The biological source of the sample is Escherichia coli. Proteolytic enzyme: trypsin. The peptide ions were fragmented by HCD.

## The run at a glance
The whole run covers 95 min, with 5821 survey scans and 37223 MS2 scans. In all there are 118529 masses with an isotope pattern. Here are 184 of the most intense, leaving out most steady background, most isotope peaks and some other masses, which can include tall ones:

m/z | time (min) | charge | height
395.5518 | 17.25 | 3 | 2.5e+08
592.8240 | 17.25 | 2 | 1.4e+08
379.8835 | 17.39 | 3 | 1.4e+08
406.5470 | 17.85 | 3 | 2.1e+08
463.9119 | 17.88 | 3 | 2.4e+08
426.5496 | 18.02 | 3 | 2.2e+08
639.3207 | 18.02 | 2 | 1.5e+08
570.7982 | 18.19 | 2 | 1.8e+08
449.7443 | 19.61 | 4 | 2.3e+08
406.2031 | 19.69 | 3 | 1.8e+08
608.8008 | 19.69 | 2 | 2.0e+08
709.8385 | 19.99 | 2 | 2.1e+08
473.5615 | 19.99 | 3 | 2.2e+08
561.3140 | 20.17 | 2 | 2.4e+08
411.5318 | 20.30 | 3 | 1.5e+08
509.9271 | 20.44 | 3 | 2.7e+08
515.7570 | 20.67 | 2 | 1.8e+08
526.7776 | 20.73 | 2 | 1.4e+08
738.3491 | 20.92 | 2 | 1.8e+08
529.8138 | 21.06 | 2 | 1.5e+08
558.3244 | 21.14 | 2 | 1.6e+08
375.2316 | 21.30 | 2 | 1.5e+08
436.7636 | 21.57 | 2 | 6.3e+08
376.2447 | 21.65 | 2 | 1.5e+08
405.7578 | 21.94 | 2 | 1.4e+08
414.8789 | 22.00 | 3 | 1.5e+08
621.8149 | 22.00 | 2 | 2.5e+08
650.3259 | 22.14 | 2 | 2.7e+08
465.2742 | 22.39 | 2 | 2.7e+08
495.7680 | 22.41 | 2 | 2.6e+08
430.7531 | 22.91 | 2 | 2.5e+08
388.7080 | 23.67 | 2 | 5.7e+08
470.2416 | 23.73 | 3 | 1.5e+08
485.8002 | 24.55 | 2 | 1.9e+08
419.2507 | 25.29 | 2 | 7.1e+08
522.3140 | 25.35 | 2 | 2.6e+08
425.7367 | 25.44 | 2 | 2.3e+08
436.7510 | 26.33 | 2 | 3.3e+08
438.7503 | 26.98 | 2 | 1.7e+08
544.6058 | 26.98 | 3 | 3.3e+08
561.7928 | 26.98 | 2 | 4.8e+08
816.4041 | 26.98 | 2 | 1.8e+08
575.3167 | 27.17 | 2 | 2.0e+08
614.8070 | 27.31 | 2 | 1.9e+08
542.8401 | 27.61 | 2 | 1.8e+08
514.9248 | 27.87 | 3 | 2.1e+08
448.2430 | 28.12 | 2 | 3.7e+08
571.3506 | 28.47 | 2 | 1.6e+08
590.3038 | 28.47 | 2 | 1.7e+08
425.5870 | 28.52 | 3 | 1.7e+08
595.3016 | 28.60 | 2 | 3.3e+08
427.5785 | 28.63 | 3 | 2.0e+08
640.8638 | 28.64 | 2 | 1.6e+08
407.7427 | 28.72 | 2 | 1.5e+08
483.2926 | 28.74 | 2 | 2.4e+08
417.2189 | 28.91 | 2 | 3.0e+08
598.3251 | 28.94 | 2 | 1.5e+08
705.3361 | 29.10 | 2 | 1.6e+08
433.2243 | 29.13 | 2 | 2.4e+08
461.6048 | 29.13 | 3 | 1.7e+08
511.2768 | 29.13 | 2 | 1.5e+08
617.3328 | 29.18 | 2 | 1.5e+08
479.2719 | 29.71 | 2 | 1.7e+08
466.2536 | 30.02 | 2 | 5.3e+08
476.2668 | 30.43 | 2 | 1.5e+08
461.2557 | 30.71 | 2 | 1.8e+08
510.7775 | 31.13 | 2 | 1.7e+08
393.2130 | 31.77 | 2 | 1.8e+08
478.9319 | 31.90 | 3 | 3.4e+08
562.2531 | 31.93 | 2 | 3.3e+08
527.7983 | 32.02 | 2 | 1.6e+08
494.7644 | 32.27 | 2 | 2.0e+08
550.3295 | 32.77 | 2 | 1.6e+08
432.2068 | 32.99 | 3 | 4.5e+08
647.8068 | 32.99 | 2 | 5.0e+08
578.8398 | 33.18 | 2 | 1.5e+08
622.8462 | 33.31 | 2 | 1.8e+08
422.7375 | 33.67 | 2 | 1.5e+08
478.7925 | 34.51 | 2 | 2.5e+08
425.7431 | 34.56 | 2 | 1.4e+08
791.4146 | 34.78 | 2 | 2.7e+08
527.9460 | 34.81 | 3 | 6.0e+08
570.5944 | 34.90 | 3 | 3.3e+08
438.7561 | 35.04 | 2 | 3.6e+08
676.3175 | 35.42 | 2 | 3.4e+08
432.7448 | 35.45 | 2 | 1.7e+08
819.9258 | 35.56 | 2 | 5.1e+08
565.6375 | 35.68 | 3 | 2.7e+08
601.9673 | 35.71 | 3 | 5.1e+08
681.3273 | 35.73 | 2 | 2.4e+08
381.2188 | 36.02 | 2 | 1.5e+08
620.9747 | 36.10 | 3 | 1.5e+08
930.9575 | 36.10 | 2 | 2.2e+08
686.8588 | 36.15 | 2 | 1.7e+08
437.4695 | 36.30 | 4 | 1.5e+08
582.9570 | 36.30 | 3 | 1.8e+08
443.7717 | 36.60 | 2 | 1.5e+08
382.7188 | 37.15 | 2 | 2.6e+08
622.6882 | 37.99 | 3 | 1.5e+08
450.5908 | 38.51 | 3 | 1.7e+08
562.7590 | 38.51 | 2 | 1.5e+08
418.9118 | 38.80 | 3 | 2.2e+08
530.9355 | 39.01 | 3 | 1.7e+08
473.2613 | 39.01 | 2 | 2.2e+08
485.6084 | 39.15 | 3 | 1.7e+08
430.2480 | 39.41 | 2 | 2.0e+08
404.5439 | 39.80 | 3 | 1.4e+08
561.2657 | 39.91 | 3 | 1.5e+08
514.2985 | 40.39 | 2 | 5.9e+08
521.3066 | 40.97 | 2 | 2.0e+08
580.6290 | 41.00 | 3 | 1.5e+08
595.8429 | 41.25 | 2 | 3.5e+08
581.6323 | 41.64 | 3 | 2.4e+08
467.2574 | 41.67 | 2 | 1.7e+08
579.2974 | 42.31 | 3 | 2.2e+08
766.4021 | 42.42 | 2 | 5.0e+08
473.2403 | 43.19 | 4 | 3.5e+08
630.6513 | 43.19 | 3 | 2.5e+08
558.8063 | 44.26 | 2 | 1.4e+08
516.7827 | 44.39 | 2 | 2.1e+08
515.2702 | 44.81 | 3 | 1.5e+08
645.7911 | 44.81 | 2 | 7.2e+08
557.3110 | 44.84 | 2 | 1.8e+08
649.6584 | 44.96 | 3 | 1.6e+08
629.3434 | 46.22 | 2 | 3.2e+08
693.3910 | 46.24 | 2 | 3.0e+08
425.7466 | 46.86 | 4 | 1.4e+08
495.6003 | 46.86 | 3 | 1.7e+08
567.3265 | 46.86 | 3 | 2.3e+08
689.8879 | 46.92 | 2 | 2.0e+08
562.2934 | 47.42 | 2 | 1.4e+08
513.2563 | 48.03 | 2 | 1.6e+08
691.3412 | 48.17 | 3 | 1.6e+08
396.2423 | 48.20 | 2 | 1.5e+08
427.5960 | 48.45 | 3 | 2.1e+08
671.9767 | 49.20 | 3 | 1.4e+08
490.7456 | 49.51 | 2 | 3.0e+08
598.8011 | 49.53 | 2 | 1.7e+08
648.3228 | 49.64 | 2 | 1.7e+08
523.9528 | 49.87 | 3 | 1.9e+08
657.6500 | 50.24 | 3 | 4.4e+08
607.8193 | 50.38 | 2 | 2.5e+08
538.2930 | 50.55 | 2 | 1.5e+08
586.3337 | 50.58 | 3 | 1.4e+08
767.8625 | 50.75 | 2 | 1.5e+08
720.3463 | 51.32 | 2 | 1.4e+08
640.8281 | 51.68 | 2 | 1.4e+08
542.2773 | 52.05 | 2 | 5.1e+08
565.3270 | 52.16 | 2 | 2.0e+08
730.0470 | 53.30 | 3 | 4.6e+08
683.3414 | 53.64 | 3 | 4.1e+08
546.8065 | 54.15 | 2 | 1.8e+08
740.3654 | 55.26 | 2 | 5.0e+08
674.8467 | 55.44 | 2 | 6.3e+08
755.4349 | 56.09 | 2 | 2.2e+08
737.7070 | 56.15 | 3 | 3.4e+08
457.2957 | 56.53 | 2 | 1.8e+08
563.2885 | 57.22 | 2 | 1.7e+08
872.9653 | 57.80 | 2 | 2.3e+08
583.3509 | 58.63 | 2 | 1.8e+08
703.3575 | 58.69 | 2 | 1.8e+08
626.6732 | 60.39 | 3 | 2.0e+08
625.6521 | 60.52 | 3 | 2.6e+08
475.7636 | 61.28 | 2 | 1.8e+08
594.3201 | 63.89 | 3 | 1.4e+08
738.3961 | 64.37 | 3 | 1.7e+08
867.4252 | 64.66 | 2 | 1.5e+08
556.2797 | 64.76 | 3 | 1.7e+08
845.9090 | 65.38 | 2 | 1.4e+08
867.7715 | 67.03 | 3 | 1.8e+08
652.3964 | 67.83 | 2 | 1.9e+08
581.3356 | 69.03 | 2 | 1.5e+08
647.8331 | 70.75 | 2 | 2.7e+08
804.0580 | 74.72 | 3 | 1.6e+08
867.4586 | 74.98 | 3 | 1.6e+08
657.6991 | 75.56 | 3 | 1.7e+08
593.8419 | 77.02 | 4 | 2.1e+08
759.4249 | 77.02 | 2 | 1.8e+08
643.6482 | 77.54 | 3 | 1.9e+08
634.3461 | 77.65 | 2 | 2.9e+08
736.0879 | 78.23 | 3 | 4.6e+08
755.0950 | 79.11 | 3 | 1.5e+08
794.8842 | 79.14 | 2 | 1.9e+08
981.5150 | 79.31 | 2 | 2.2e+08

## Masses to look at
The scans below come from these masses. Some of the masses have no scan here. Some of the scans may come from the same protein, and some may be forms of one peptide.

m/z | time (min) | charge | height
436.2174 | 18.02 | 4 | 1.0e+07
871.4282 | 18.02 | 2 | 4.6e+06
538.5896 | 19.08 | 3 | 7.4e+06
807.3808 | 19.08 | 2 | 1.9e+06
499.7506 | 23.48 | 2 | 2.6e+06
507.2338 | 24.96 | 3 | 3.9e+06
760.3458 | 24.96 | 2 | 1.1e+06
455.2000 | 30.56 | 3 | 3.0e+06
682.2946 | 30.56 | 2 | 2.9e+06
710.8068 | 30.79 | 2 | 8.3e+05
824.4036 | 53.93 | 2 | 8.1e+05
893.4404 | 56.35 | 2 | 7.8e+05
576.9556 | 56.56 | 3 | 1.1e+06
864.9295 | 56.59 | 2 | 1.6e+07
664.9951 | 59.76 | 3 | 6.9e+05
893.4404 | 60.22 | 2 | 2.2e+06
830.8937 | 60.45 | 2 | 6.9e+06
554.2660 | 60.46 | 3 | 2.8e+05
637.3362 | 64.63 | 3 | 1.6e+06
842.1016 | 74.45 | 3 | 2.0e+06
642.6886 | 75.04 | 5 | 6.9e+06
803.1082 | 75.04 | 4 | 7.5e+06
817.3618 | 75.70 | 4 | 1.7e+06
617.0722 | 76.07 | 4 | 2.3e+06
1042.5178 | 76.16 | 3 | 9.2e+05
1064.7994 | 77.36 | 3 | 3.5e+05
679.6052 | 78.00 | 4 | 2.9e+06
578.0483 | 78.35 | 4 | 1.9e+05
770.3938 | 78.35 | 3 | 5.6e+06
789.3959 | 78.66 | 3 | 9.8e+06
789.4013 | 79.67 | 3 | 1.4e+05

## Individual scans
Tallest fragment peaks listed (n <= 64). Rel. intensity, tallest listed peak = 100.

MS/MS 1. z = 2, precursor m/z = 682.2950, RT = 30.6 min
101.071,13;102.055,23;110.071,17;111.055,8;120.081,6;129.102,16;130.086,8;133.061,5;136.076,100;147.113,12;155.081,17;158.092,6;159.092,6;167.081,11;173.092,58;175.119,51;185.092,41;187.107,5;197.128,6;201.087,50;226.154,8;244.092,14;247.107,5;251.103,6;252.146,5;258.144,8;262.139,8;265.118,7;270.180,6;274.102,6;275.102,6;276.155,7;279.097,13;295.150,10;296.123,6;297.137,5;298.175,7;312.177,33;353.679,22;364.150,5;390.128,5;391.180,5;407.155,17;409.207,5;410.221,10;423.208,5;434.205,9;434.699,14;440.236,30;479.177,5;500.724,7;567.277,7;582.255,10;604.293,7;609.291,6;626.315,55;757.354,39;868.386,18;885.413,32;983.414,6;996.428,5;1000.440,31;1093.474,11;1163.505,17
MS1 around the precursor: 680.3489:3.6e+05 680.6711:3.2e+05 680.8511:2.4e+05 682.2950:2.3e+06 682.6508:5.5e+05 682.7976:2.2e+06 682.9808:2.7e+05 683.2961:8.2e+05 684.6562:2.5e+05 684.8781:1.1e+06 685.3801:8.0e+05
Peak identities: 175.119: y1; 312.177: y2; 440.236: y3; 626.315: y4; 757.354: y5; 885.413: y6; 1000.440: y7; 500.724: y7^2; 1163.505: y8; 582.255: y8^2; 201.087: b2; 364.150: b3; 479.177: b4; 158.092: y1-17; 295.150: y2-17; 423.208: y3-17; 609.291: y4-17; 868.386: y6-17; 434.699: y6-17^2; 983.414: y7-17; 173.092: a2; 244.092: internal DQ; 251.103: internal YD-28; 279.097: internal YD; 407.155: internal YDQ; 101.071: imm(Q); 102.055: imm(E); 110.071: imm(H); 136.076: imm(Y); 159.092: imm(W)
ID: AEYDQMWQHR
Posterior probability: 99%
Protein: Curved DNA-binding protein (cbpA, P36659)

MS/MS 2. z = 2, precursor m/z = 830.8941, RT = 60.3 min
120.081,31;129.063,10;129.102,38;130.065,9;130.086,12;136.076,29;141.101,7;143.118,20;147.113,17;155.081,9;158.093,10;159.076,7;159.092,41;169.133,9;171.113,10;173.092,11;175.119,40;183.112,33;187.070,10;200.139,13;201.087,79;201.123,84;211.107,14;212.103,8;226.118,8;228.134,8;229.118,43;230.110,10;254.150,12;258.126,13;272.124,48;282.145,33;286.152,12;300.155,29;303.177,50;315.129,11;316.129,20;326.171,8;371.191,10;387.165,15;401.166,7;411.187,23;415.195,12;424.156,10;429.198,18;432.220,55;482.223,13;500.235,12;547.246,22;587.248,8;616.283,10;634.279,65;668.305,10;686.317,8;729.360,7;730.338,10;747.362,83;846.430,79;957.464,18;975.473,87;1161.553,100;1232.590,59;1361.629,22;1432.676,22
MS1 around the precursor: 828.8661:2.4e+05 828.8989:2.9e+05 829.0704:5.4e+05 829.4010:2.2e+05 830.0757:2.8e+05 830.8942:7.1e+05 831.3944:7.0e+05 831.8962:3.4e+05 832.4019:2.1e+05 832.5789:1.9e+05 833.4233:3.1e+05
Peak identities: 175.119: y1; 303.177: y2; 432.220: y3; 547.246: y4; 634.279: y5; 747.362: y6; 846.430: y7; 975.473: y8; 1161.553: y9; 1232.590: y10; 1361.629: y11; 1432.676: y12; 229.118: b2; 300.155: b3; 429.198: b4; 500.235: b5; 686.317: b6; 158.093: y1-17; 286.152: y2-17; 415.195: y3-17; 730.338: y6-17; 957.464: y8-18; 211.107: b2-18; 282.145: b3-18; 411.187: b4-18; 482.223: b5-18; 668.305: b6-18; 201.123: a2; 143.118: internal VA-28; 171.113: internal VA; 173.092: internal AE-28; 201.087: internal AE; 258.126: internal AW; 272.124: internal AEA; 316.129: internal WE; 371.191: internal VAEA; 387.165: internal EAW; 159.092: imm(W)
ID: EVAEAWEVLSDEQR
Posterior probability: 99%
Protein: Curved DNA-binding protein (cbpA, P36659)

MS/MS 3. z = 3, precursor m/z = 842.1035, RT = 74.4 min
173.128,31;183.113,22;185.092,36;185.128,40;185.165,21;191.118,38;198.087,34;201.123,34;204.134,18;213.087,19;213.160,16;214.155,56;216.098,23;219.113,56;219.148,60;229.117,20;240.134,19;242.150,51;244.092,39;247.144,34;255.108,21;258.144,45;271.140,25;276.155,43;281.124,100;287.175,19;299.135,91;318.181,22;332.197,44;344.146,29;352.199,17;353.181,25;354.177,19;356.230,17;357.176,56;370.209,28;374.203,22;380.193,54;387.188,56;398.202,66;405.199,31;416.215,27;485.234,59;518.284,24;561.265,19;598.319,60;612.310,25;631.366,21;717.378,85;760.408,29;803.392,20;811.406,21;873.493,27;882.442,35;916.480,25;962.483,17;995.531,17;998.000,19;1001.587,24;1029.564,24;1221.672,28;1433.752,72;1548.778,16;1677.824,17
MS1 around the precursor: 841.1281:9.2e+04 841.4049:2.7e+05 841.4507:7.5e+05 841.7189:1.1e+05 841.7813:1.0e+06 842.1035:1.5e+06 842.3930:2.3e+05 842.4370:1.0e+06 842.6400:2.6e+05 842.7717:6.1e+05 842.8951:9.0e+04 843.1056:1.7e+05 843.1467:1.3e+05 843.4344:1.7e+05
Peak identities: 276.155: y2; 405.199: y3; 518.284: y4; 631.366: y5; 760.408: y6; 873.493: y7; 1001.587: y8; 1221.672: y10; 1433.752: y12; 717.378: y12^2; 1548.778: y13; 1677.824: y14; 962.483: y16^2; 998.000: y17^2; 216.098: b3; 416.215: b5; 882.442: b17^2; 258.144: y2-18; 387.188: y3-18; 198.087: b3-18; 299.135: b4-18; 398.202: b5-18; 318.181: internal AFV; 332.197: internal IAF; 344.146: internal VED; 561.265: internal PDGYK
ID: GGTTVIAFVEDPDGYKIELIEEK with an M+1 precursor
Posterior probability: 99%
Protein: Lactoylglutathione lyase (gloA, P0AC82)

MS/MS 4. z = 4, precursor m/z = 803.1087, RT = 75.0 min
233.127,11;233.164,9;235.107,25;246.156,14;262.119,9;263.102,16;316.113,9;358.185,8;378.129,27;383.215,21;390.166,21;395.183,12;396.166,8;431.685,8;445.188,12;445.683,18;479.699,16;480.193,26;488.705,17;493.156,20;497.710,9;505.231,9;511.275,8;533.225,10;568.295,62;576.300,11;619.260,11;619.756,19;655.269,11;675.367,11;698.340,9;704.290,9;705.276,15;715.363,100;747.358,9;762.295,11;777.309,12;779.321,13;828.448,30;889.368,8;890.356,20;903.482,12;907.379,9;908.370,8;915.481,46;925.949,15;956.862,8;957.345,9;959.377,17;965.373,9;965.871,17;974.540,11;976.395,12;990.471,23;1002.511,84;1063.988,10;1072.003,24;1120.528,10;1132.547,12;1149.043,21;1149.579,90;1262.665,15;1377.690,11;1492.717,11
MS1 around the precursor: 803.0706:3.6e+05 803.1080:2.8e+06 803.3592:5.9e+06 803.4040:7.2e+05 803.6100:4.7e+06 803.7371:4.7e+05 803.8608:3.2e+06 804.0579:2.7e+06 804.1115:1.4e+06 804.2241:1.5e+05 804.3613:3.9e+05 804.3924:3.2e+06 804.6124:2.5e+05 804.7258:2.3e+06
Peak identities: 246.156: y2; 383.215: y3; 511.275: y4; 568.295: y5; 715.363: y6; 358.185: y6^2; 828.448: y7; 915.481: y8; 1002.511: y9; 1149.579: y10; 1262.665: y11; 1377.690: y12; 1492.717: y13; 779.321: b7; 390.166: b7^2; 907.379: b8; 497.710: b9^2; 698.340: y6-17; 1132.547: y10-17; 395.183: b3-18; 396.166: b3-17; 533.225: b4-17; 704.290: b6-18; 705.276: b6-17; 762.295: b7-17; 889.368: b8-18; 890.356: b8-17; 445.188: b8-18^2; 445.683: b8-17^2; 976.395: b9-18; 488.705: b9-18^2; 619.260: b11-18^2; 619.756: b11-17^2; 655.269: b12-17^2; 777.309: b14-17^2; 965.373: b17-18^2; 965.871: b17-17^2; 235.107: internal SF; 262.119: internal FN; 263.102: internal DF; 316.113: internal AED; 378.129: internal DFD; 493.156: internal DFDD
ID: QFHHGDGQSFNAEDFDDIFSSIFGQHAR
Posterior probability: 99%
Protein: Curved DNA-binding protein (cbpA, P36659)

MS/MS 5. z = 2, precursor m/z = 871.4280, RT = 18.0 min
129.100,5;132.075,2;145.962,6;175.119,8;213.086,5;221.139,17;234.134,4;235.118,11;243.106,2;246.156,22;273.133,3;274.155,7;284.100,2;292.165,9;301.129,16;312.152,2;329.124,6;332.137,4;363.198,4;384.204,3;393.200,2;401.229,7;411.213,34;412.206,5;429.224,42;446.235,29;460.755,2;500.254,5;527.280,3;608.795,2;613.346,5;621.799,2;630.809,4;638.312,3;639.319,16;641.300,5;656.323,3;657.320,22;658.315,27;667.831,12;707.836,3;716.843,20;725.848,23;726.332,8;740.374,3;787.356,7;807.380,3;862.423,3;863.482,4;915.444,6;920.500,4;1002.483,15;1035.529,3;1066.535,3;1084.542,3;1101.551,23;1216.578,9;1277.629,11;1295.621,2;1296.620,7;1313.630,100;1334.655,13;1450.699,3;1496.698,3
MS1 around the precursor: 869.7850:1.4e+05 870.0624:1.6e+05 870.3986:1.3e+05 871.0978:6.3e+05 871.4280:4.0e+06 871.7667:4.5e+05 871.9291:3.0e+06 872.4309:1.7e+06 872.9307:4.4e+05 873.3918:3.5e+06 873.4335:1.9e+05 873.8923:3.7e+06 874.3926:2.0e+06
Peak identities: 175.119: y1; 246.156: y2; 446.235: y4; 658.315: y6; 787.356: y7; 915.444: y8; 1002.483: y9; 1101.551: y10; 1216.578: y11; 608.795: y11^2; 1313.630: y12; 657.320: y12^2; 1450.699: y13; 725.848: y13^2; 807.380: y14^2; 292.165: b2; 429.224: b3; 641.300: b5; 740.374: b6; 1084.542: b9; 1296.620: b11; 1496.698: b13; 1295.621: y12-18; 716.843: y13-18^2; 274.155: b2-18; 411.213: b3-18; 1066.535: b9-18; 401.229: a3; 862.423: precursor-18^2; 213.086: internal PD; 235.118: internal HP; 273.133: internal YH-28; 301.129: internal YH; 527.280: internal PDVSK; 656.323: internal PDVSKE
ID: KYHPDVSKEPDAEAR
Posterior probability: 99%
Protein: Curved DNA-binding protein (cbpA, P36659)

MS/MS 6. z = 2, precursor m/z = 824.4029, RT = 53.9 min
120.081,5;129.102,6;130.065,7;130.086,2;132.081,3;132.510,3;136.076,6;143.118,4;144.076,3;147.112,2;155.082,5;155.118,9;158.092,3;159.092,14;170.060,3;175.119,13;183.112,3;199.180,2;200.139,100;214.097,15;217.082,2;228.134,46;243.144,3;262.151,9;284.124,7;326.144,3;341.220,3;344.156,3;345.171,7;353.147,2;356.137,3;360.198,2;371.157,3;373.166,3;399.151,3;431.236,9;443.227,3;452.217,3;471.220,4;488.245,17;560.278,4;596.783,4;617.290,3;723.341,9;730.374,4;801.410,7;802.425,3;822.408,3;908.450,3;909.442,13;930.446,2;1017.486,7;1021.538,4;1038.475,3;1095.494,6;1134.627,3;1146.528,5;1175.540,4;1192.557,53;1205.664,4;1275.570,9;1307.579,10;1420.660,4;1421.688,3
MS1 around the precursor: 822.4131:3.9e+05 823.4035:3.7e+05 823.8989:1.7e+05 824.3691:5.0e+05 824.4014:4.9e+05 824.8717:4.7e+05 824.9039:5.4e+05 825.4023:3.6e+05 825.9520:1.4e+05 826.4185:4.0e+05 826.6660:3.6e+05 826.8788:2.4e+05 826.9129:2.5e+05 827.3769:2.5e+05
Peak identities: 175.119: y1; 360.198: y3; 431.236: y4; 560.278: y5; 723.341: y6; 822.408: y7; 909.442: y8; 1038.475: y9; 1095.494: y10; 1192.557: y11; 596.783: y11^2; 1307.579: y12; 1420.660: y13; 228.134: b2; 341.220: b3; 158.092: y1-17; 1175.540: y11-17; 200.139: a2; 155.082: internal PG; 217.082: internal ES; 284.124: internal PGE; 371.157: internal PGES; 399.151: internal DPGE; 136.076: imm(Y)
ID: (cam)-GLIDPGESVYEAANR
Posterior probability: 70%
Alternatives: anything else - 30%
Protein: ADP compounds hydrolase NudE (nudE, P45799), if the peptide is right

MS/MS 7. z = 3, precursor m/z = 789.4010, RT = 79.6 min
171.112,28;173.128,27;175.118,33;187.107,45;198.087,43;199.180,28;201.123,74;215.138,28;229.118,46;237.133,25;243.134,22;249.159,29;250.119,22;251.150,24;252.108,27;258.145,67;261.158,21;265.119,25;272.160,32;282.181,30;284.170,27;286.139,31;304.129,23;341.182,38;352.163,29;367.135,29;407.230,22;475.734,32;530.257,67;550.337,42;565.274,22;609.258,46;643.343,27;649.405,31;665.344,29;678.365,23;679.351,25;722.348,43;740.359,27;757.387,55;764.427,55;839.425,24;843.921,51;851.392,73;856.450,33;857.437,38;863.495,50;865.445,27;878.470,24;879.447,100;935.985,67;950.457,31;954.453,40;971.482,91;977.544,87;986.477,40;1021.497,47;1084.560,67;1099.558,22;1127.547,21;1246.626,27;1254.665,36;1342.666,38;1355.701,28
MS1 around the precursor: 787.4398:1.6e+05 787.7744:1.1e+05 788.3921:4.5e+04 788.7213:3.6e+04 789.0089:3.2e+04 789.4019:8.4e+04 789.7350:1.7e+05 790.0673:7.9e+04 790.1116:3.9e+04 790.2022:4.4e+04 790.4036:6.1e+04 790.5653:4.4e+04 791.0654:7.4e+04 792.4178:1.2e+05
Peak identities: 284.170: y2; 857.437: y7; 986.477: y8; 1099.558: y9; 1246.626: y10; 252.108: b2; 367.135: b3; 609.258: b5; 722.348: b6; 851.392: b7; 950.457: b8; 475.734: b8^2; 1021.497: b9; 839.425: y7-18
ID: (cam)-GHDIEIEVAVFLEETLTEHK
Posterior probability: 40%
Alternatives: GH(cam)DIEIEVAVFLEETLTEHK - 30%; anything else - 30%
Protein: Curved DNA-binding protein (cbpA, P36659), if the peptide is right

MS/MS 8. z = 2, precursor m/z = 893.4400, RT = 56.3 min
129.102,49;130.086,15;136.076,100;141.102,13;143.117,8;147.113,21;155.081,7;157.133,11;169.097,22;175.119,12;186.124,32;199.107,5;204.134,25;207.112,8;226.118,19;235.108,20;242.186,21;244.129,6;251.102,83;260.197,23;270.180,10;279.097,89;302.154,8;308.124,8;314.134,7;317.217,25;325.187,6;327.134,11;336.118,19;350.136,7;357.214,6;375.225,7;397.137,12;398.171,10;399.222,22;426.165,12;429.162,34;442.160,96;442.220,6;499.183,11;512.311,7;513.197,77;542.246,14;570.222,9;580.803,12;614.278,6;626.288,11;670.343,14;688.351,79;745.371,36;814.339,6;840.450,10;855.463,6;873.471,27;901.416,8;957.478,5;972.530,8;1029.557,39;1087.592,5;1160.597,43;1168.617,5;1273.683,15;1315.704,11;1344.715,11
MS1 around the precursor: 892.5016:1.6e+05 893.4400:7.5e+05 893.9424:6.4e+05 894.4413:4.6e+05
Peak identities: 147.113: y1; 260.197: y2; 375.225: y3; 688.351: y6; 873.471: y7; 972.530: y8; 1029.557: y9; 1160.597: y10; 580.803: y10^2; 1273.683: y11; 1344.715: y12; 279.097: b2; 442.160: b3; 513.197: b4; 626.288: b5; 814.339: b7; 129.102: y1-18; 130.086: y1-17; 242.186: y2-18; 357.214: y3-18; 670.343: y6-18; 855.463: y7-18; 251.102: a2; 199.107: internal PT; 207.112: internal YA-28; 235.108: internal YA; 302.154: internal IMG; 314.134: internal PTD; 327.134: internal YY; 398.171: internal YYA; 429.162: internal PTDD; 542.246: internal PTDDL; 136.076: imm(Y)
ID: DYYAIMGVK(cam)PTDDLK
Posterior probability: 70%
Alternatives: anything else - 30%
Protein: Curved DNA-binding protein (cbpA, P36659), if the peptide is right

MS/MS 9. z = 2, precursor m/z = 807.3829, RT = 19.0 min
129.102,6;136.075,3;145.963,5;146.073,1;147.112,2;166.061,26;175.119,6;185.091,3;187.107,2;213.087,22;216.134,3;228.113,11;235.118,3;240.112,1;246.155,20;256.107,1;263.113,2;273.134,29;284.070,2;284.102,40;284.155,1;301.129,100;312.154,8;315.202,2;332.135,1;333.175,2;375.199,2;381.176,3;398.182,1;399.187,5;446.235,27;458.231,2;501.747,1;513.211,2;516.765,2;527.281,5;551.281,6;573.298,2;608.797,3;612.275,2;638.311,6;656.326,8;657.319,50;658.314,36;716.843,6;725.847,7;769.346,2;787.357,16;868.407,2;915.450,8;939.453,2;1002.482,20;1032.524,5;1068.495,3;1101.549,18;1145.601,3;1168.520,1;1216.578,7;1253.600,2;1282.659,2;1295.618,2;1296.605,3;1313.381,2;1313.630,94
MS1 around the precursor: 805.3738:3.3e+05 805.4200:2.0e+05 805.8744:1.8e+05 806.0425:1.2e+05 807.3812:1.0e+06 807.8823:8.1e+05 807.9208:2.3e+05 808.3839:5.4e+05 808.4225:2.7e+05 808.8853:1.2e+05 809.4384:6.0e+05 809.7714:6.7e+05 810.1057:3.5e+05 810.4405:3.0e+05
Compared with scan 5, the neutral mass is about 128.09 Da lighter. Recurring here: scan 5's y8, y9, y10, y11, y11^2, y12, y12^2 and y13^2. Moved by the same mass: scan 5's b3 to 301.129 (b2 here), b5 to 513.211 (b4 here), b6 to 612.275 (b5 here), b11 to 1168.520 (b10 here).
Peak identities: 175.119: y1; 246.155: y2; 375.199: y3; 446.235: y4; 658.314: y6; 787.357: y7; 915.450: y8; 458.231: y8^2; 1002.482: y9; 501.747: y9^2; 1101.549: y10; 551.281: y10^2; 1216.578: y11; 608.797: y11^2; 1313.630: y12; 657.319: y12^2; 725.847: y13^2; 301.129: b2; 398.182: b3; 513.211: b4; 612.275: b5; 1168.520: b10; 769.346: y7-18; 1295.618: y12-18; 1296.605: y12-17; 716.843: y13-18^2; 273.134: a2; 185.091: internal PD-28; 187.107: internal VS; 213.087: internal PD; 216.134: internal SK; 235.118: internal HP; 312.154: internal PDV; 315.202: internal VSK; 399.187: internal PDVS; 527.281: internal PDVSK; 656.326: internal PDVSKE; 136.075: imm(Y)
ID: YHPDVSKEPDAEAR
Posterior probability: 99%
Protein: Curved DNA-binding protein (cbpA, P36659)

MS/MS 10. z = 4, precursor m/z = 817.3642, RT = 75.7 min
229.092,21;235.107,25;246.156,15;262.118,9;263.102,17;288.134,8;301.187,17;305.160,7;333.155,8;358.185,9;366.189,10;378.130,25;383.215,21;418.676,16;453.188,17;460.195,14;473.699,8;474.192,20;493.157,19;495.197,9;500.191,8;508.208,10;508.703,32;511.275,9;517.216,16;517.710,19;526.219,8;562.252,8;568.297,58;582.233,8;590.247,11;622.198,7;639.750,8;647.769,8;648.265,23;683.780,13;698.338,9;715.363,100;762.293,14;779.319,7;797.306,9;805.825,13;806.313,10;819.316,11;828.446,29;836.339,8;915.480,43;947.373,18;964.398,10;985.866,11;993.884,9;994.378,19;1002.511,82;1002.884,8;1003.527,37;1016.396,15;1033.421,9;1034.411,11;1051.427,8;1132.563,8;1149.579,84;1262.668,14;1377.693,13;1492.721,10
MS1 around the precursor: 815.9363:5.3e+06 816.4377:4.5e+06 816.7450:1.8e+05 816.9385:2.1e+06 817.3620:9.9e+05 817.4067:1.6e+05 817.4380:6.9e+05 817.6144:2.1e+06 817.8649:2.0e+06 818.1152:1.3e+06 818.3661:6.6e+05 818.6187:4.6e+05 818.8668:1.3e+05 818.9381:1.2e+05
Compared with scan 4, the neutral mass is about 57.02 Da heavier. Shared peaks include scan 4's y6^2, y7, y8, y9, y10, y11, y12 and y13. Moved by the same mass, divided by the ion's charge: scan 4's b7 to 836.339, b7^2 to 418.676, b8 to 964.398, b9^2 to 526.219.
Peak identities: 246.156: y2; 383.215: y3; 511.275: y4; 568.297: y5; 715.363: y6; 358.185: y6^2; 828.446: y7; 915.480: y8; 1002.511: y9; 1149.579: y10; 1262.668: y11; 1377.693: y12; 1492.721: y13; 333.155: b2; 779.319: b6; 836.339: b7; 418.676: b7^2; 964.398: b8; 1051.427: b9; 526.219: b9^2; 1002.884: b17^2; 366.189: y3-17; 698.338: y6-17; 1132.563: y10-17; 453.188: b3-17; 590.247: b4-17; 762.293: b6-17; 819.316: b7-17; 947.373: b8-17; 473.699: b8-18^2; 474.192: b8-17^2; 1033.421: b9-18; 1034.411: b9-17; 517.216: b9-18^2; 517.710: b9-17^2; 647.769: b11-18^2; 648.265: b11-17^2; 683.780: b12-17^2; 805.825: b14-17^2; 993.884: b17-18^2; 994.378: b17-17^2; 305.160: a2; 235.107: internal SF; 262.118: internal FN; 263.102: internal DF; 378.130: internal DFD; 493.157: internal DFDD
ID: (cam)-QFHHGDGQSFNAEDFDDIFSSIFGQHAR
Posterior probability: 70%
Alternatives: anything else - 30%
Protein: Curved DNA-binding protein (cbpA, P36659), if the peptide is right

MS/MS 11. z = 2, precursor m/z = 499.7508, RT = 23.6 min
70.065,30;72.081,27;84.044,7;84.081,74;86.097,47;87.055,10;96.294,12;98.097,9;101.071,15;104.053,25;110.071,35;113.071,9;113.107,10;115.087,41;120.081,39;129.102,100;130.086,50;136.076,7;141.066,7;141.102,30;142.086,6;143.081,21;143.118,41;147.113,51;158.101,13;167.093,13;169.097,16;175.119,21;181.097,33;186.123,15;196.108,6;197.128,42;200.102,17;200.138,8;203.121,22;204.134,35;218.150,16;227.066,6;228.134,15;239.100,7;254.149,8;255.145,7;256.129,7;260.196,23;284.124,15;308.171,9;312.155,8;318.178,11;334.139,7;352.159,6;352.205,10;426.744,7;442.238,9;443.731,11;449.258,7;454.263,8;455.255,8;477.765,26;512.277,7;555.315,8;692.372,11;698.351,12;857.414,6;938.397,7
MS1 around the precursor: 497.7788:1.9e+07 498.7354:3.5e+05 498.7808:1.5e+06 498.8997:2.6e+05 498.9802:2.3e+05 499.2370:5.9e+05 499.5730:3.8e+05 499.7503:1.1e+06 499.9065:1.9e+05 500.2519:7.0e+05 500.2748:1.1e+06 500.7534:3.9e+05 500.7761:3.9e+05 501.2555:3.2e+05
Peak identities: -
ID: none found

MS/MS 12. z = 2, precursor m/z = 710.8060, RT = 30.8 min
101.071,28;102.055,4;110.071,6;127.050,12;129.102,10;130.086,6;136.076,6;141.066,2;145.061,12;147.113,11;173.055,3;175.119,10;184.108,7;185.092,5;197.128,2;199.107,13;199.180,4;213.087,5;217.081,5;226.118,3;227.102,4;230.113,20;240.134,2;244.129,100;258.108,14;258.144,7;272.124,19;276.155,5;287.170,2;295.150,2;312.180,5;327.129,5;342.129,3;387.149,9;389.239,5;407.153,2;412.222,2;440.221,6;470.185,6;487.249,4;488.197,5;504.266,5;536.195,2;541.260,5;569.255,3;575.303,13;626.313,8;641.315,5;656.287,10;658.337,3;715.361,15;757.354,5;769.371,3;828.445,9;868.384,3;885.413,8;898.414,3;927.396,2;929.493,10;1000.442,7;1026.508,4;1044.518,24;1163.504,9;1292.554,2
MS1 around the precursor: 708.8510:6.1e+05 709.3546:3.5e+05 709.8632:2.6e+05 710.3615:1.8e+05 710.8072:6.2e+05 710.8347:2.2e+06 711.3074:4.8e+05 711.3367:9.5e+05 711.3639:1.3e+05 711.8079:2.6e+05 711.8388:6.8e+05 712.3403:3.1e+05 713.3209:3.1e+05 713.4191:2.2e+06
Relative to scan 1, the neutral mass is about 57.02 Da heavier. The peaks in common include that scan's y1, y2, y4, y5, y6, y7 and y8. Moved by the same mass: that scan's b2 to 258.108, b4 to 536.195.
Peak identities: 175.119: y1; 312.180: y2; 626.313: y4; 757.354: y5; 885.413: y6; 1000.442: y7; 1163.504: y8; 1292.554: y9; 258.108: b2; 536.195: b4; 295.150: y2-17; 868.384: y6-17; 101.071: a1; 230.113: a2; 407.153: internal YDQ; 102.055: imm(E); 110.071: imm(H); 136.076: imm(Y)
ID: (cam)-AEYDQMWQHR
Posterior probability: 85%
Alternatives: anything else - 15%
Protein: Curved DNA-binding protein (cbpA, P36659)

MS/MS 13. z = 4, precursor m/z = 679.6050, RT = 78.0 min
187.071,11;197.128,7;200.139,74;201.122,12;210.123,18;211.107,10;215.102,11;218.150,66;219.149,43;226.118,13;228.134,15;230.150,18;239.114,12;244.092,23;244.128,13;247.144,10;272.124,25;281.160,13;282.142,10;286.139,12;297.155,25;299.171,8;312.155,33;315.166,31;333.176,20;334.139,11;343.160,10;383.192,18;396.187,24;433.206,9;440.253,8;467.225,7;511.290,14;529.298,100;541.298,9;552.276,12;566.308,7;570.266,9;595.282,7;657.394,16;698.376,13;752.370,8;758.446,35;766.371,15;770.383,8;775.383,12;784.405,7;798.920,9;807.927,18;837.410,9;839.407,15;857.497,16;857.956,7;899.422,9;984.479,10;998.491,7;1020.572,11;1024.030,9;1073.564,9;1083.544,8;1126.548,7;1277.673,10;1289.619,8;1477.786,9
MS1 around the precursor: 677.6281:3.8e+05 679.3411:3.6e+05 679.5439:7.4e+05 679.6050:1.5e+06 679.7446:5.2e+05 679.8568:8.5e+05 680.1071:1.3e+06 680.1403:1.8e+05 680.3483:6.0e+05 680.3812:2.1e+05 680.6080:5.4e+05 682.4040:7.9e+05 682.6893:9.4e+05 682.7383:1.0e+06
Peak identities: -
ID: none found

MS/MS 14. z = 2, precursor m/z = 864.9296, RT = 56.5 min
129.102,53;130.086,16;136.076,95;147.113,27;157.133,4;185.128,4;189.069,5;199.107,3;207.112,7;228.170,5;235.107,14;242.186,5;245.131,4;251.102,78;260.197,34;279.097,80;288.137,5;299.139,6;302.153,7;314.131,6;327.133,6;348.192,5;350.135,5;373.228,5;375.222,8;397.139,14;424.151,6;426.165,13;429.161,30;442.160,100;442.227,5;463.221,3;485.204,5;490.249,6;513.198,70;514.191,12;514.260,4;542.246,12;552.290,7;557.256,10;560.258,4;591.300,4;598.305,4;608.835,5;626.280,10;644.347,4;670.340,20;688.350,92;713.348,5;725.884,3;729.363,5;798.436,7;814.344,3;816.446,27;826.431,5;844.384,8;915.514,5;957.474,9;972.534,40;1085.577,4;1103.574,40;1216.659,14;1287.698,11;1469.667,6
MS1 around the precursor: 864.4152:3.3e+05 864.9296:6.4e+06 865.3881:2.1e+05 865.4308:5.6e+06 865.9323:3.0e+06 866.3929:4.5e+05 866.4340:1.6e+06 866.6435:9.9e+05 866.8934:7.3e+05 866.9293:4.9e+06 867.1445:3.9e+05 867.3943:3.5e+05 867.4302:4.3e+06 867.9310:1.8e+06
Peak identities: 147.113: y1; 260.197: y2; 375.222: y3; 490.249: y4; 591.300: y5; 688.350: y6; 816.446: y7; 915.514: y8; 972.534: y9; 1103.574: y10; 552.290: y10^2; 1216.659: y11; 608.835: y11^2; 1287.698: y12; 644.347: y12^2; 725.884: y13^2; 279.097: b2; 442.160: b3; 513.198: b4; 626.280: b5; 814.344: b7; 1469.667: b13; 129.102: y1-18; 130.086: y1-17; 242.186: y2-18; 670.340: y6-18; 798.436: y7-18; 424.151: b3-18; 251.102: a2; 485.204: a4; 157.133: internal AI-28; 185.128: internal AI; 189.069: internal MG; 199.107: internal PT; 207.112: internal YA-28; 228.170: internal VK; 235.107: internal YA; 245.131: internal IM; 288.137: internal MGV; 299.139: internal YY-28; 302.153: internal IMG; 327.133: internal YY; 348.192: internal YAI; 429.161: internal PTDD; 442.227: internal KPTD; 542.246: internal PTDDL; 136.076: imm(Y)
ID: DYYAIMGVKPTDDLK
Posterior probability: 99%
Protein: Curved DNA-binding protein (cbpA, P36659)

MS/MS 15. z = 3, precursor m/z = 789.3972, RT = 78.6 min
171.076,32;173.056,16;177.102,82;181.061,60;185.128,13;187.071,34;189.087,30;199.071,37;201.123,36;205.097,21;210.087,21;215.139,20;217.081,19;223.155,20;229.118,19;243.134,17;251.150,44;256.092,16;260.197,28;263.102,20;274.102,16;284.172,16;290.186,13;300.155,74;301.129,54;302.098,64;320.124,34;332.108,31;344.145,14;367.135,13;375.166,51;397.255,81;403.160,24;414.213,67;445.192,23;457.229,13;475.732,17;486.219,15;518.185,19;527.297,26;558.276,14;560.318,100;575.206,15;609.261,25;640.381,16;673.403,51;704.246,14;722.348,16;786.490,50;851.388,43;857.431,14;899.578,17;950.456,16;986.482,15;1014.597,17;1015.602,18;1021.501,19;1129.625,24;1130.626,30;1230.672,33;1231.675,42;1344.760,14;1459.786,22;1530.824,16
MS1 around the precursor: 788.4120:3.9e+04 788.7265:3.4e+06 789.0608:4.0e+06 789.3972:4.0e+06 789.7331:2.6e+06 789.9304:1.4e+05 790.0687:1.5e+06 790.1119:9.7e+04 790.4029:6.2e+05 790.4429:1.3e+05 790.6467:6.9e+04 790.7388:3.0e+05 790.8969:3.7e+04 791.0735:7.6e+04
Peak identities: 284.172: y2; 857.431: y7; 986.482: y8; 367.135: b3; 609.261: b5; 722.348: b6; 851.388: b7; 950.456: b8; 475.732: b8^2; 1021.501: b9
ID: (cam)-GHDIEIEVAVFLEETLTEHK
Posterior probability: 20%
Alternatives: GH(cam)DIEIEVAVFLEETLTEHK - 15%; anything else - 65%
Protein: Curved DNA-binding protein (cbpA, P36659), if the peptide is right

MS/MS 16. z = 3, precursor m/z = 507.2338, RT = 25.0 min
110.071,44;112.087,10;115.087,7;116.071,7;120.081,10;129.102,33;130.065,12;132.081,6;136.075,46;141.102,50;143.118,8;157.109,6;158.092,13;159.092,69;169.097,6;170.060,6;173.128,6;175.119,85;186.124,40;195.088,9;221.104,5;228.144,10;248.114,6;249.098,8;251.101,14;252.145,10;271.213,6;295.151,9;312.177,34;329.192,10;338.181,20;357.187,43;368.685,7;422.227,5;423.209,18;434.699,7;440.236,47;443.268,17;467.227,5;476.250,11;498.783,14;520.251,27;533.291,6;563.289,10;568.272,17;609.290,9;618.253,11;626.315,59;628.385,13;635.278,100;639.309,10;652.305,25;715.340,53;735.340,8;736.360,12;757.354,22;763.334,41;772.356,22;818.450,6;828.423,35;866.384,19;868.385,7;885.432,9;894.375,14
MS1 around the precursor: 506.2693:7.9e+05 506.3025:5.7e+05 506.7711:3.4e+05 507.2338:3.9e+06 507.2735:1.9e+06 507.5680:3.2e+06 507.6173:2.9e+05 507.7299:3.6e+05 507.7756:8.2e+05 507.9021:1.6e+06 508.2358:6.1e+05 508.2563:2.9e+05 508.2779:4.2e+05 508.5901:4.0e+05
Compared with scan 12, this peptide measures about 99.08 Da heavier. The peaks in common include scan 12's y1, y2, y4 and y5. Moved by the same mass: scan 12's b2 to 357.187 (b3 here), b4 to 635.278 (b5 here).
Peak identities: 175.119: y1; 312.177: y2; 440.236: y3; 626.315: y4; 757.354: y5; 228.144: b2; 357.187: b3; 520.251: b4; 635.278: b5; 763.334: b6; 894.375: b7; 157.109: y1-18; 158.092: y1-17; 295.151: y2-17; 422.227: y3-18; 423.209: y3-17; 609.290: y4-17; 868.385: y6-17; 434.699: y6-17^2; 618.253: b5-17; 329.192: a3; 735.340: a6; 866.384: a7; 110.071: imm(H); 112.087: imm(R-17); 136.075: imm(Y); 159.092: imm(W)
ID: RAEYDQMWQHR
Posterior probability: 99%
Protein: Curved DNA-binding protein (cbpA, P36659)

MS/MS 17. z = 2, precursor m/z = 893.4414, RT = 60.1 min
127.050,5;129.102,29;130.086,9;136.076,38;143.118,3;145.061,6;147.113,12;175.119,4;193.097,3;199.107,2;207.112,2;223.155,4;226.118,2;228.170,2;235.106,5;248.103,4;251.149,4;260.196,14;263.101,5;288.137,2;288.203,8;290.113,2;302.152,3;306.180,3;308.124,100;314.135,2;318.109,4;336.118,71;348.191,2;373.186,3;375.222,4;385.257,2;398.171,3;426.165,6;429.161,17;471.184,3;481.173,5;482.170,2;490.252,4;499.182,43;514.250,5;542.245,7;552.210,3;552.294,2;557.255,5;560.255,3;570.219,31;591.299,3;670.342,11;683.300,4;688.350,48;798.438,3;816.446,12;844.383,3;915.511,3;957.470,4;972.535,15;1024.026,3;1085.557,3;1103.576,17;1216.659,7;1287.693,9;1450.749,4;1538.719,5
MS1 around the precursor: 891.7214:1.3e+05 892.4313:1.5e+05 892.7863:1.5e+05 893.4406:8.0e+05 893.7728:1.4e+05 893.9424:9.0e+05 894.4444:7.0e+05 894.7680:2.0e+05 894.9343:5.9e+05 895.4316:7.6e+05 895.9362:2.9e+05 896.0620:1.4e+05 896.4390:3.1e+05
Against scan 14, this peptide measures about 57.02 Da heavier. The peaks in common include scan 14's y6, y7, y8, y9, y10, y10^2, y11 and y12. Moved by the same mass: scan 14's b2 to 336.118, b3 to 499.182, b4 to 570.219, b5 to 683.300.
Peak identities: 147.113: y1; 260.196: y2; 375.222: y3; 490.252: y4; 591.299: y5; 688.350: y6; 816.446: y7; 915.511: y8; 972.535: y9; 1103.576: y10; 552.294: y10^2; 1216.659: y11; 1287.693: y12; 1450.749: y13; 336.118: b2; 499.182: b3; 570.219: b4; 683.300: b5; 129.102: y1-18; 130.086: y1-17; 670.342: y6-18; 798.438: y7-18; 1085.557: y10-18; 318.109: b2-18; 481.173: b3-18; 552.210: b4-18; 145.061: a1; 308.124: a2; 471.184: a3; 199.107: internal PT; 207.112: internal YA-28; 228.170: internal VK; 235.106: internal YA; 288.137: internal MGV; 302.152: internal IMG; 314.135: internal PTD; 348.191: internal YAI; 398.171: internal YYA; 429.161: internal PTDD; 542.245: internal PTDDL; 136.076: imm(Y)
ID: (cam)-DYYAIMGVKPTDDLK
Posterior probability: 65%
Alternatives: anything else - 35%
Protein: Curved DNA-binding protein (cbpA, P36659), if the peptide is right

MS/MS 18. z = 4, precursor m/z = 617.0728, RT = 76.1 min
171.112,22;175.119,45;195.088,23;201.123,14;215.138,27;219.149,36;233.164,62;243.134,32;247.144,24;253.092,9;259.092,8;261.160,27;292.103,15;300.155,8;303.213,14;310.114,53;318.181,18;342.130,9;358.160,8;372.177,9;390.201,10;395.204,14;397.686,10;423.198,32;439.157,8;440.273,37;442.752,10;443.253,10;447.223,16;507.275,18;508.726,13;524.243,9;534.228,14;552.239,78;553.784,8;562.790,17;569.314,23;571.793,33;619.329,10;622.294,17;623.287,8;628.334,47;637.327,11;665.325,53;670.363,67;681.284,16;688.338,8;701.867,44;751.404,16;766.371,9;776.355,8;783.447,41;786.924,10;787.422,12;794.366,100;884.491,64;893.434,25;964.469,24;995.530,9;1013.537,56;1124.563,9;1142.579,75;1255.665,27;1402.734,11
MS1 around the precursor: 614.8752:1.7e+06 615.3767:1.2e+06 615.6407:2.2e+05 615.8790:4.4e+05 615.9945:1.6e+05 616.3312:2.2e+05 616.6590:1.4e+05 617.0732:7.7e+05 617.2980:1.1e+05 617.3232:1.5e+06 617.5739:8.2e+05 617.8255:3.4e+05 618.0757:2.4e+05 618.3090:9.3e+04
Peak identities: 175.119: y1; 303.213: y2; 440.273: y3; 569.314: y4; 670.363: y5; 783.447: y6; 884.491: y7; 442.752: y7^2; 1013.537: y8; 507.275: y8^2; 1142.579: y9; 571.793: y9^2; 1255.665: y10; 628.334: y10^2; 1402.734: y11; 701.867: y11^2; 751.404: y12^2; 786.924: y13^2; 195.088: b2; 310.114: b3; 423.198: b4; 552.239: b5; 665.325: b6; 794.366: b7; 397.686: b7^2; 893.434: b8; 447.223: b8^2; 964.469: b9; 995.530: y8-18; 1124.563: y9-18; 562.790: y9-18^2; 619.329: y10-18^2; 292.103: b3-18; 534.228: b5-18; 776.355: b7-18; 395.204: a4; 524.243: a5; 637.327: a6; 766.371: a7; 171.112: internal VA; 215.138: internal TL; 219.149: internal VF-28; 233.164: internal FL-28; 243.134: internal IE; 247.144: internal VF; 253.092: internal HD; 259.092: internal EE; 261.160: internal FL; 300.155: internal EVA; 318.181: internal AVF; 358.160: internal DIE; 372.177: internal EIE; 390.201: internal FLE; 443.253: y7^2 M+1; 787.422: y13^2 M+1
ID: GHDIEIEVAVFLEETLTEHKR
Posterior probability: 99%
Protein: Curved DNA-binding protein (cbpA, P36659)

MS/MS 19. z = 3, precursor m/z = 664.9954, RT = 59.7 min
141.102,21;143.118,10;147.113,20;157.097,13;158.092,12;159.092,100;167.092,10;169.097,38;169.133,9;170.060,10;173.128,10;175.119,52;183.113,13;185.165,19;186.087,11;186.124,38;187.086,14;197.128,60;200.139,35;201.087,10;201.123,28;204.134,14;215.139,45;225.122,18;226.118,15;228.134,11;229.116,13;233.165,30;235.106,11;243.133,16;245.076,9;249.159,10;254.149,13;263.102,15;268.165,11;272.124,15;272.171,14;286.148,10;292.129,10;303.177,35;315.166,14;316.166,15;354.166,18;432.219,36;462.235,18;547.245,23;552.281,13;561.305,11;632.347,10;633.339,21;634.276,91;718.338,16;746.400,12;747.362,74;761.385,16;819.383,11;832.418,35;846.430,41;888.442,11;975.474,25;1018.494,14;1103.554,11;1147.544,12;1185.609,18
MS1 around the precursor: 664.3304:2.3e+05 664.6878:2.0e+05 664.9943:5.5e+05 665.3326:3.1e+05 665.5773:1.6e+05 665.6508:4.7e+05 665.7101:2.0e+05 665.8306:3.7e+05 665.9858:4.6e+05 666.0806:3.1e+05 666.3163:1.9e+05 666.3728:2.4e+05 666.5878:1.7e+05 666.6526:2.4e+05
Against scan 2, this peptide measures about 332.19 Da heavier. Shared peaks include that scan's y1, y2, y3, y4, y5, y6, y7 and y8. Shifted by that mass: scan 2's b2 to 561.305 (b4 here), b3 to 632.347 (b5 here), b4 to 761.385 (b6 here), b5 to 832.418 (b7 here), b6 to 1018.494 (b8 here).
Peak identities: 175.119: y1; 303.177: y2; 432.219: y3; 547.245: y4; 634.276: y5; 747.362: y6; 846.430: y7; 975.474: y8; 462.235: b3; 561.305: b4; 632.347: b5; 761.385: b6; 832.418: b7; 1018.494: b8; 1147.544: b9; 158.092: y1-17; 286.148: y2-17; 316.166: b2-17; 173.128: internal LS-28; 183.113: internal LS-18; 201.087: internal AE; 201.123: internal LS; 229.116: internal EV; 245.076: internal DE; 272.124: internal AEA; 159.092: imm(W)
ID: (cam)-FKEVAEAWEVLSDEQR
Posterior probability: 60%
Alternatives: FK(cam)EVAEAWEVLSDEQR - 10%; anything else - 30%
Protein: Curved DNA-binding protein (cbpA, P36659), if the peptide is right

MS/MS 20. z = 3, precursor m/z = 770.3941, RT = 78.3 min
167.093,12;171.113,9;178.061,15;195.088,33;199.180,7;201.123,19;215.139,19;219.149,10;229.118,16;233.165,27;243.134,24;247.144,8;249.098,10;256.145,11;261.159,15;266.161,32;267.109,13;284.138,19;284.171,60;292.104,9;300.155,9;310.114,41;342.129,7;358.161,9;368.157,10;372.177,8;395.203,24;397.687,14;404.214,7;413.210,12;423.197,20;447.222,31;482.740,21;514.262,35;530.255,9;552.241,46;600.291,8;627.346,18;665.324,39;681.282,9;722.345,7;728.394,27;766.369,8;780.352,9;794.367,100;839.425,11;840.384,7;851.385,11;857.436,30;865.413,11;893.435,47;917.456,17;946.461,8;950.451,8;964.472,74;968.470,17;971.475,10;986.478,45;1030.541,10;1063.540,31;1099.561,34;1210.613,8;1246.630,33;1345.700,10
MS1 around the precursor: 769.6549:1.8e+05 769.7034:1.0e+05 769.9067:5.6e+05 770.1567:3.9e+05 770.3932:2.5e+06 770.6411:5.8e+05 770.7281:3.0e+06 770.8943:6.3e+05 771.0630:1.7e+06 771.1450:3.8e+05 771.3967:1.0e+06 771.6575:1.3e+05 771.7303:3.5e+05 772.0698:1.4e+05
Compared with scan 18, this peptide measures about 156.10 Da lighter. The peaks in common include that scan's b4, b5, b6, b7, b7^2, b8, b8^2 and b9. Moved by the same mass: scan 18's y3 to 284.171 (y2 here), y4 to 413.210 (y3 here), y5 to 514.262 (y4 here), y6 to 627.346 (y5 here), y7 to 728.394 (y6 here).
Peak identities: 284.171: y2; 413.210: y3; 514.262: y4; 627.346: y5; 728.394: y6; 857.436: y7; 986.478: y8; 1099.561: y9; 1246.630: y10; 1345.700: y11; 195.088: b2; 310.114: b3; 423.197: b4; 552.241: b5; 665.324: b6; 794.367: b7; 397.687: b7^2; 893.435: b8; 447.222: b8^2; 964.472: b9; 482.740: b9^2; 1063.540: b10; 1210.613: b11; 266.161: y2-18; 395.203: y3-18; 839.425: y7-18; 968.470: y8-18; 292.104: b3-18; 946.461: b9-18; 167.093: a2; 766.369: a7; 171.113: internal VA; 201.123: internal DI-28; 215.139: internal TL; 219.149: internal VF-28; 229.118: internal DI; 233.165: internal FL-28; 243.134: internal IE; 247.144: internal VF; 249.098: internal EH-18; 261.159: internal FL; 267.109: internal EH; 300.155: internal EVA; 358.161: internal DIE; 368.157: internal TEH; 372.177: internal EIE
ID: GHDIEIEVAVFLEETLTEHK
Posterior probability: 99%
Protein: Curved DNA-binding protein (cbpA, P36659)

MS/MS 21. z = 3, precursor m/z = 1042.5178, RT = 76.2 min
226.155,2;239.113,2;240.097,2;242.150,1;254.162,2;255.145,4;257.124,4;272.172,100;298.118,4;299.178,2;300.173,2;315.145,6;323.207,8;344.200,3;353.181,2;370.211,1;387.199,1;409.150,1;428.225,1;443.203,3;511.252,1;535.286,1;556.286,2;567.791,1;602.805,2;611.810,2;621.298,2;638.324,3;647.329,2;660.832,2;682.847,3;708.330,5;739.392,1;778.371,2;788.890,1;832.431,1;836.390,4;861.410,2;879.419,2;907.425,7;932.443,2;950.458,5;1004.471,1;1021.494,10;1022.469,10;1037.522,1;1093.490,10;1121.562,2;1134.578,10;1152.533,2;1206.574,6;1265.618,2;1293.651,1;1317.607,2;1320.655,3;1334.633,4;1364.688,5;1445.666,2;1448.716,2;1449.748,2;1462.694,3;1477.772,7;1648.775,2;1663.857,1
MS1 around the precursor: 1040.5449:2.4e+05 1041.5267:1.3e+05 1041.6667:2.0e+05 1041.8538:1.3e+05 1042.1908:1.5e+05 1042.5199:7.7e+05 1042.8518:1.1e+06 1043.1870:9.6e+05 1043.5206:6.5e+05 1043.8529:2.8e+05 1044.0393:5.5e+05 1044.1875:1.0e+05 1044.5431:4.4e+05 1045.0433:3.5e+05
Peak identities: 272.172: y2; 387.199: y3; 621.298: y5; 708.330: y6; 836.390: y7; 907.425: y8; 1093.490: y10; 1206.574: y11; 1334.633: y12; 1462.694: y13; 1648.775: y14; 344.200: b3; 1121.562: b10; 611.810: b11^2; 1293.651: b12; 647.329: b12^2; 1364.688: b13; 682.847: b13^2; 1477.772: b14; 739.392: b14^2; 1663.857: b15; 832.431: b15^2; 254.162: y2-18; 255.145: y2-17; 1317.607: y12-17; 1445.666: y13-17; 602.805: b11-18^2; 638.324: b12-18^2; 226.155: internal PK; 242.150: internal QL; 257.124: internal QQ; 315.145: internal WQ; 323.207: internal PPK; 370.211: internal QQL; 443.203: internal WQQ; 535.286: internal PPKPD; 556.286: internal LWQQ
ID: IVMPPKPDENTAALWQQLADAQSSFDPR
Posterior probability: 99%
Protein: Curved DNA-binding protein (cbpA, P36659)

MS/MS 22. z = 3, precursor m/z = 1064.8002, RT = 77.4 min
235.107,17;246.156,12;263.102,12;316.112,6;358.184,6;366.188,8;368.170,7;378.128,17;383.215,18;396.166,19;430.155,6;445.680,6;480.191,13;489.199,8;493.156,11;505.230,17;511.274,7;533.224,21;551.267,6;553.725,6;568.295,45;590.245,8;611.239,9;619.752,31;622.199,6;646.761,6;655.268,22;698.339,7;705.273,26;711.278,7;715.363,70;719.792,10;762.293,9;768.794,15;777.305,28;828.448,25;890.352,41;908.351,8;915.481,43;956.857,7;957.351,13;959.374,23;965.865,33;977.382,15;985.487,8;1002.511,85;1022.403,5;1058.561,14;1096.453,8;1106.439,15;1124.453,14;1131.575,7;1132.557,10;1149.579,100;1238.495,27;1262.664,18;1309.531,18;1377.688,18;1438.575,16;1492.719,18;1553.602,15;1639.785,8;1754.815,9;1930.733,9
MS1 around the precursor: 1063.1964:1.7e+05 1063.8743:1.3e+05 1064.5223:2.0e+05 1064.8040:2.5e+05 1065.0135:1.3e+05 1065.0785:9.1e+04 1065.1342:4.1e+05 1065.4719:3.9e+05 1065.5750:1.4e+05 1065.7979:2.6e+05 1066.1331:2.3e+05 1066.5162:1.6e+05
Against scan 4, this peptide measures about 17.03 Da lighter. Shared peaks include scan 4's y6^2, y7, y8, y9, y10, y11, y12 and y13. Shifted by that mass, divided by the ion's charge: scan 4's b7 to 762.293, b8 to 890.352, b9^2 to 489.199.
Peak identities: 246.156: y2; 383.215: y3; 511.274: y4; 568.295: y5; 715.363: y6; 358.184: y6^2; 828.448: y7; 915.481: y8; 1002.511: y9; 1149.579: y10; 1262.664: y11; 1377.688: y12; 1492.719: y13; 1639.785: y14; 1754.815: y15; 396.166: b3; 533.224: b4; 590.245: b5; 705.273: b6; 762.293: b7; 890.352: b8; 445.680: b8^2; 977.382: b9; 489.199: b9^2; 1124.453: b10; 1238.495: b11; 619.752: b11^2; 1309.531: b12; 655.268: b12^2; 1438.575: b13; 719.792: b13^2; 1553.602: b14; 777.305: b14^2; 908.351: b16^2; 1930.733: b17; 965.865: b17^2; 1022.403: b18^2; 366.188: y3-17; 551.267: y5-17; 698.339: y6-17; 985.487: y9-17; 1131.575: y10-18; 1132.557: y10-17; 959.374: b9-18; 480.191: b9-18^2; 1106.439: b10-18; 553.725: b10-18^2; 611.239: b11-17^2; 646.761: b12-17^2; 711.278: b13-17^2; 768.794: b14-17^2; 956.857: b17-18^2; 957.351: b17-17^2; 368.170: a3; 505.230: a4; 1096.453: a10; 235.107: internal SF; 263.102: internal DF; 316.112: internal AED; 378.128: internal DFD; 430.155: internal NAED; 493.156: internal DFDD
ID: (pyro)-QFHHGDGQSFNAEDFDDIFSSIFGQHAR
Posterior probability: 99%
Protein: Curved DNA-binding protein (cbpA, P36659)

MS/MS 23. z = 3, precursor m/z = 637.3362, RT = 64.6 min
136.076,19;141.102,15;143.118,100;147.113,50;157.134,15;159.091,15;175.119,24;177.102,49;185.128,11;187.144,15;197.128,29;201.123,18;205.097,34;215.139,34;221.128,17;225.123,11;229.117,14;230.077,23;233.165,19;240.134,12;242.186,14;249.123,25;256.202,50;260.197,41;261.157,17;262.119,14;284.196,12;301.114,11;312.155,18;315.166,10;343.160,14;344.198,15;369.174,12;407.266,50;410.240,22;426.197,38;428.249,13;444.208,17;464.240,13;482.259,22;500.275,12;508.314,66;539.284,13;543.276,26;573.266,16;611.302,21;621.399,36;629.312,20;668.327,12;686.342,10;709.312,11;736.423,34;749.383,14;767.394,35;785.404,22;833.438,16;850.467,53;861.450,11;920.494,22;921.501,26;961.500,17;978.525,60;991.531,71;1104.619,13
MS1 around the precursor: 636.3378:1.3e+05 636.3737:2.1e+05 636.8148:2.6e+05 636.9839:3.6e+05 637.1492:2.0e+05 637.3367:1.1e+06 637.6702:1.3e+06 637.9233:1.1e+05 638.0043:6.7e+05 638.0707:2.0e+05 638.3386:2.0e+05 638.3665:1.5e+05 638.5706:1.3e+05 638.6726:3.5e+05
Peak identities: 147.113: y1; 260.197: y2; 407.266: y3; 508.314: y4; 621.399: y5; 736.423: y6; 850.467: y7; 921.501: y8; 978.525: y9; 500.275: b4; 629.312: b5; 785.404: b7; 242.186: y2-18; 833.438: y7-17; 961.500: y9-17; 225.123: b2-18; 482.259: b4-18; 611.302: b5-18; 767.394: b7-18; 215.139: a2; 177.102: internal GF-28; 201.123: internal EV-28; 205.097: internal GF; 221.128: internal TF-28; 229.117: internal EV; 230.077: internal ND; 233.165: internal FL-28; 249.123: internal TF; 261.157: internal FL; 262.119: internal GFG; 301.114: internal AND; 343.160: internal NDL; 444.208: internal NDLT
ID: ELKEEVGFGANDLTFLK
Posterior probability: 95%
Protein: ADP compounds hydrolase NudE (nudE, P45799)

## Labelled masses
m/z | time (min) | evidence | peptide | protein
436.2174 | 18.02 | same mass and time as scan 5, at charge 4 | KYHPDVSKEPDAEAR | cbpA
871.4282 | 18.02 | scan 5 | KYHPDVSKEPDAEAR | cbpA
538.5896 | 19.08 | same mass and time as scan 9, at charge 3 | YHPDVSKEPDAEAR | cbpA
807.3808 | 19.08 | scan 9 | YHPDVSKEPDAEAR | cbpA
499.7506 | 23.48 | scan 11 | not assigned | -
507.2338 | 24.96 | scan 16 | RAEYDQMWQHR | cbpA
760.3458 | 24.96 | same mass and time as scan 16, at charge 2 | RAEYDQMWQHR | cbpA
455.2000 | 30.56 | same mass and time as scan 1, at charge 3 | AEYDQMWQHR | cbpA
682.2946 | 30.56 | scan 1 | AEYDQMWQHR | cbpA
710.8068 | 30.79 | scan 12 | (cam)-AEYDQMWQHR | cbpA
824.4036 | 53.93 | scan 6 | (cam)-GLIDPGESVYEAANR (uncertain) | nudE, if the peptide is right
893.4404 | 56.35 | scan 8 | DYYAIMGVK(cam)PTDDLK (uncertain) | cbpA, if the peptide is right
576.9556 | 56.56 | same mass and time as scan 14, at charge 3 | DYYAIMGVKPTDDLK | cbpA
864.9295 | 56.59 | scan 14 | DYYAIMGVKPTDDLK | cbpA
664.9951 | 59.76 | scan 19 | (cam)-FKEVAEAWEVLSDEQR (uncertain) | cbpA, if the peptide is right
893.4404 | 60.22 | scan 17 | (cam)-DYYAIMGVKPTDDLK (uncertain) | cbpA, if the peptide is right
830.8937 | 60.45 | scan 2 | EVAEAWEVLSDEQR | cbpA
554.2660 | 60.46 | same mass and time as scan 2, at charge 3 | EVAEAWEVLSDEQR | cbpA
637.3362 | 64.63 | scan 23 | ELKEEVGFGANDLTFLK | nudE
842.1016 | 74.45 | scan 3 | GGTTVIAFVEDPDGYKIELIEEK with an M+1 precursor | gloA
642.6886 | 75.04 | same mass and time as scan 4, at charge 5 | QFHHGDGQSFNAEDFDDIFSSIFGQHAR | cbpA
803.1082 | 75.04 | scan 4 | QFHHGDGQSFNAEDFDDIFSSIFGQHAR | cbpA
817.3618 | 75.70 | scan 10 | (cam)-QFHHGDGQSFNAEDFDDIFSSIFGQHAR (uncertain) | cbpA, if the peptide is right
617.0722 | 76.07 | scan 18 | GHDIEIEVAVFLEETLTEHKR | cbpA
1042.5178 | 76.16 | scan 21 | IVMPPKPDENTAALWQQLADAQSSFDPR | cbpA
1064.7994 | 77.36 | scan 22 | (pyro)-QFHHGDGQSFNAEDFDDIFSSIFGQHAR | cbpA
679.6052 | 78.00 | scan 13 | not assigned | -
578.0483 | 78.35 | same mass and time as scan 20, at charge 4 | GHDIEIEVAVFLEETLTEHK | cbpA
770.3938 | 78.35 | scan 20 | GHDIEIEVAVFLEETLTEHK | cbpA
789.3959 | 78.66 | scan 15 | (cam)-GHDIEIEVAVFLEETLTEHK (only a guess) | cbpA, if the peptide is right
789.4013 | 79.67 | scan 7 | (cam)-GHDIEIEVAVFLEETLTEHK (only a guess) | cbpA, if the peptide is right

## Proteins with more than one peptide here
- Scans 1, 2, 4, 5, 9, 12, 14, 16, 18, 20, 21 and 22: 10 peptides of Curved DNA-binding protein (cbpA, P36659). These scans cover residues 5-19, 31-45, 48-72, 80-107, 117-137 and 273-300 of its 306 residues. Scans 7, 8, 10, 15, 17 and 19 may belong here too.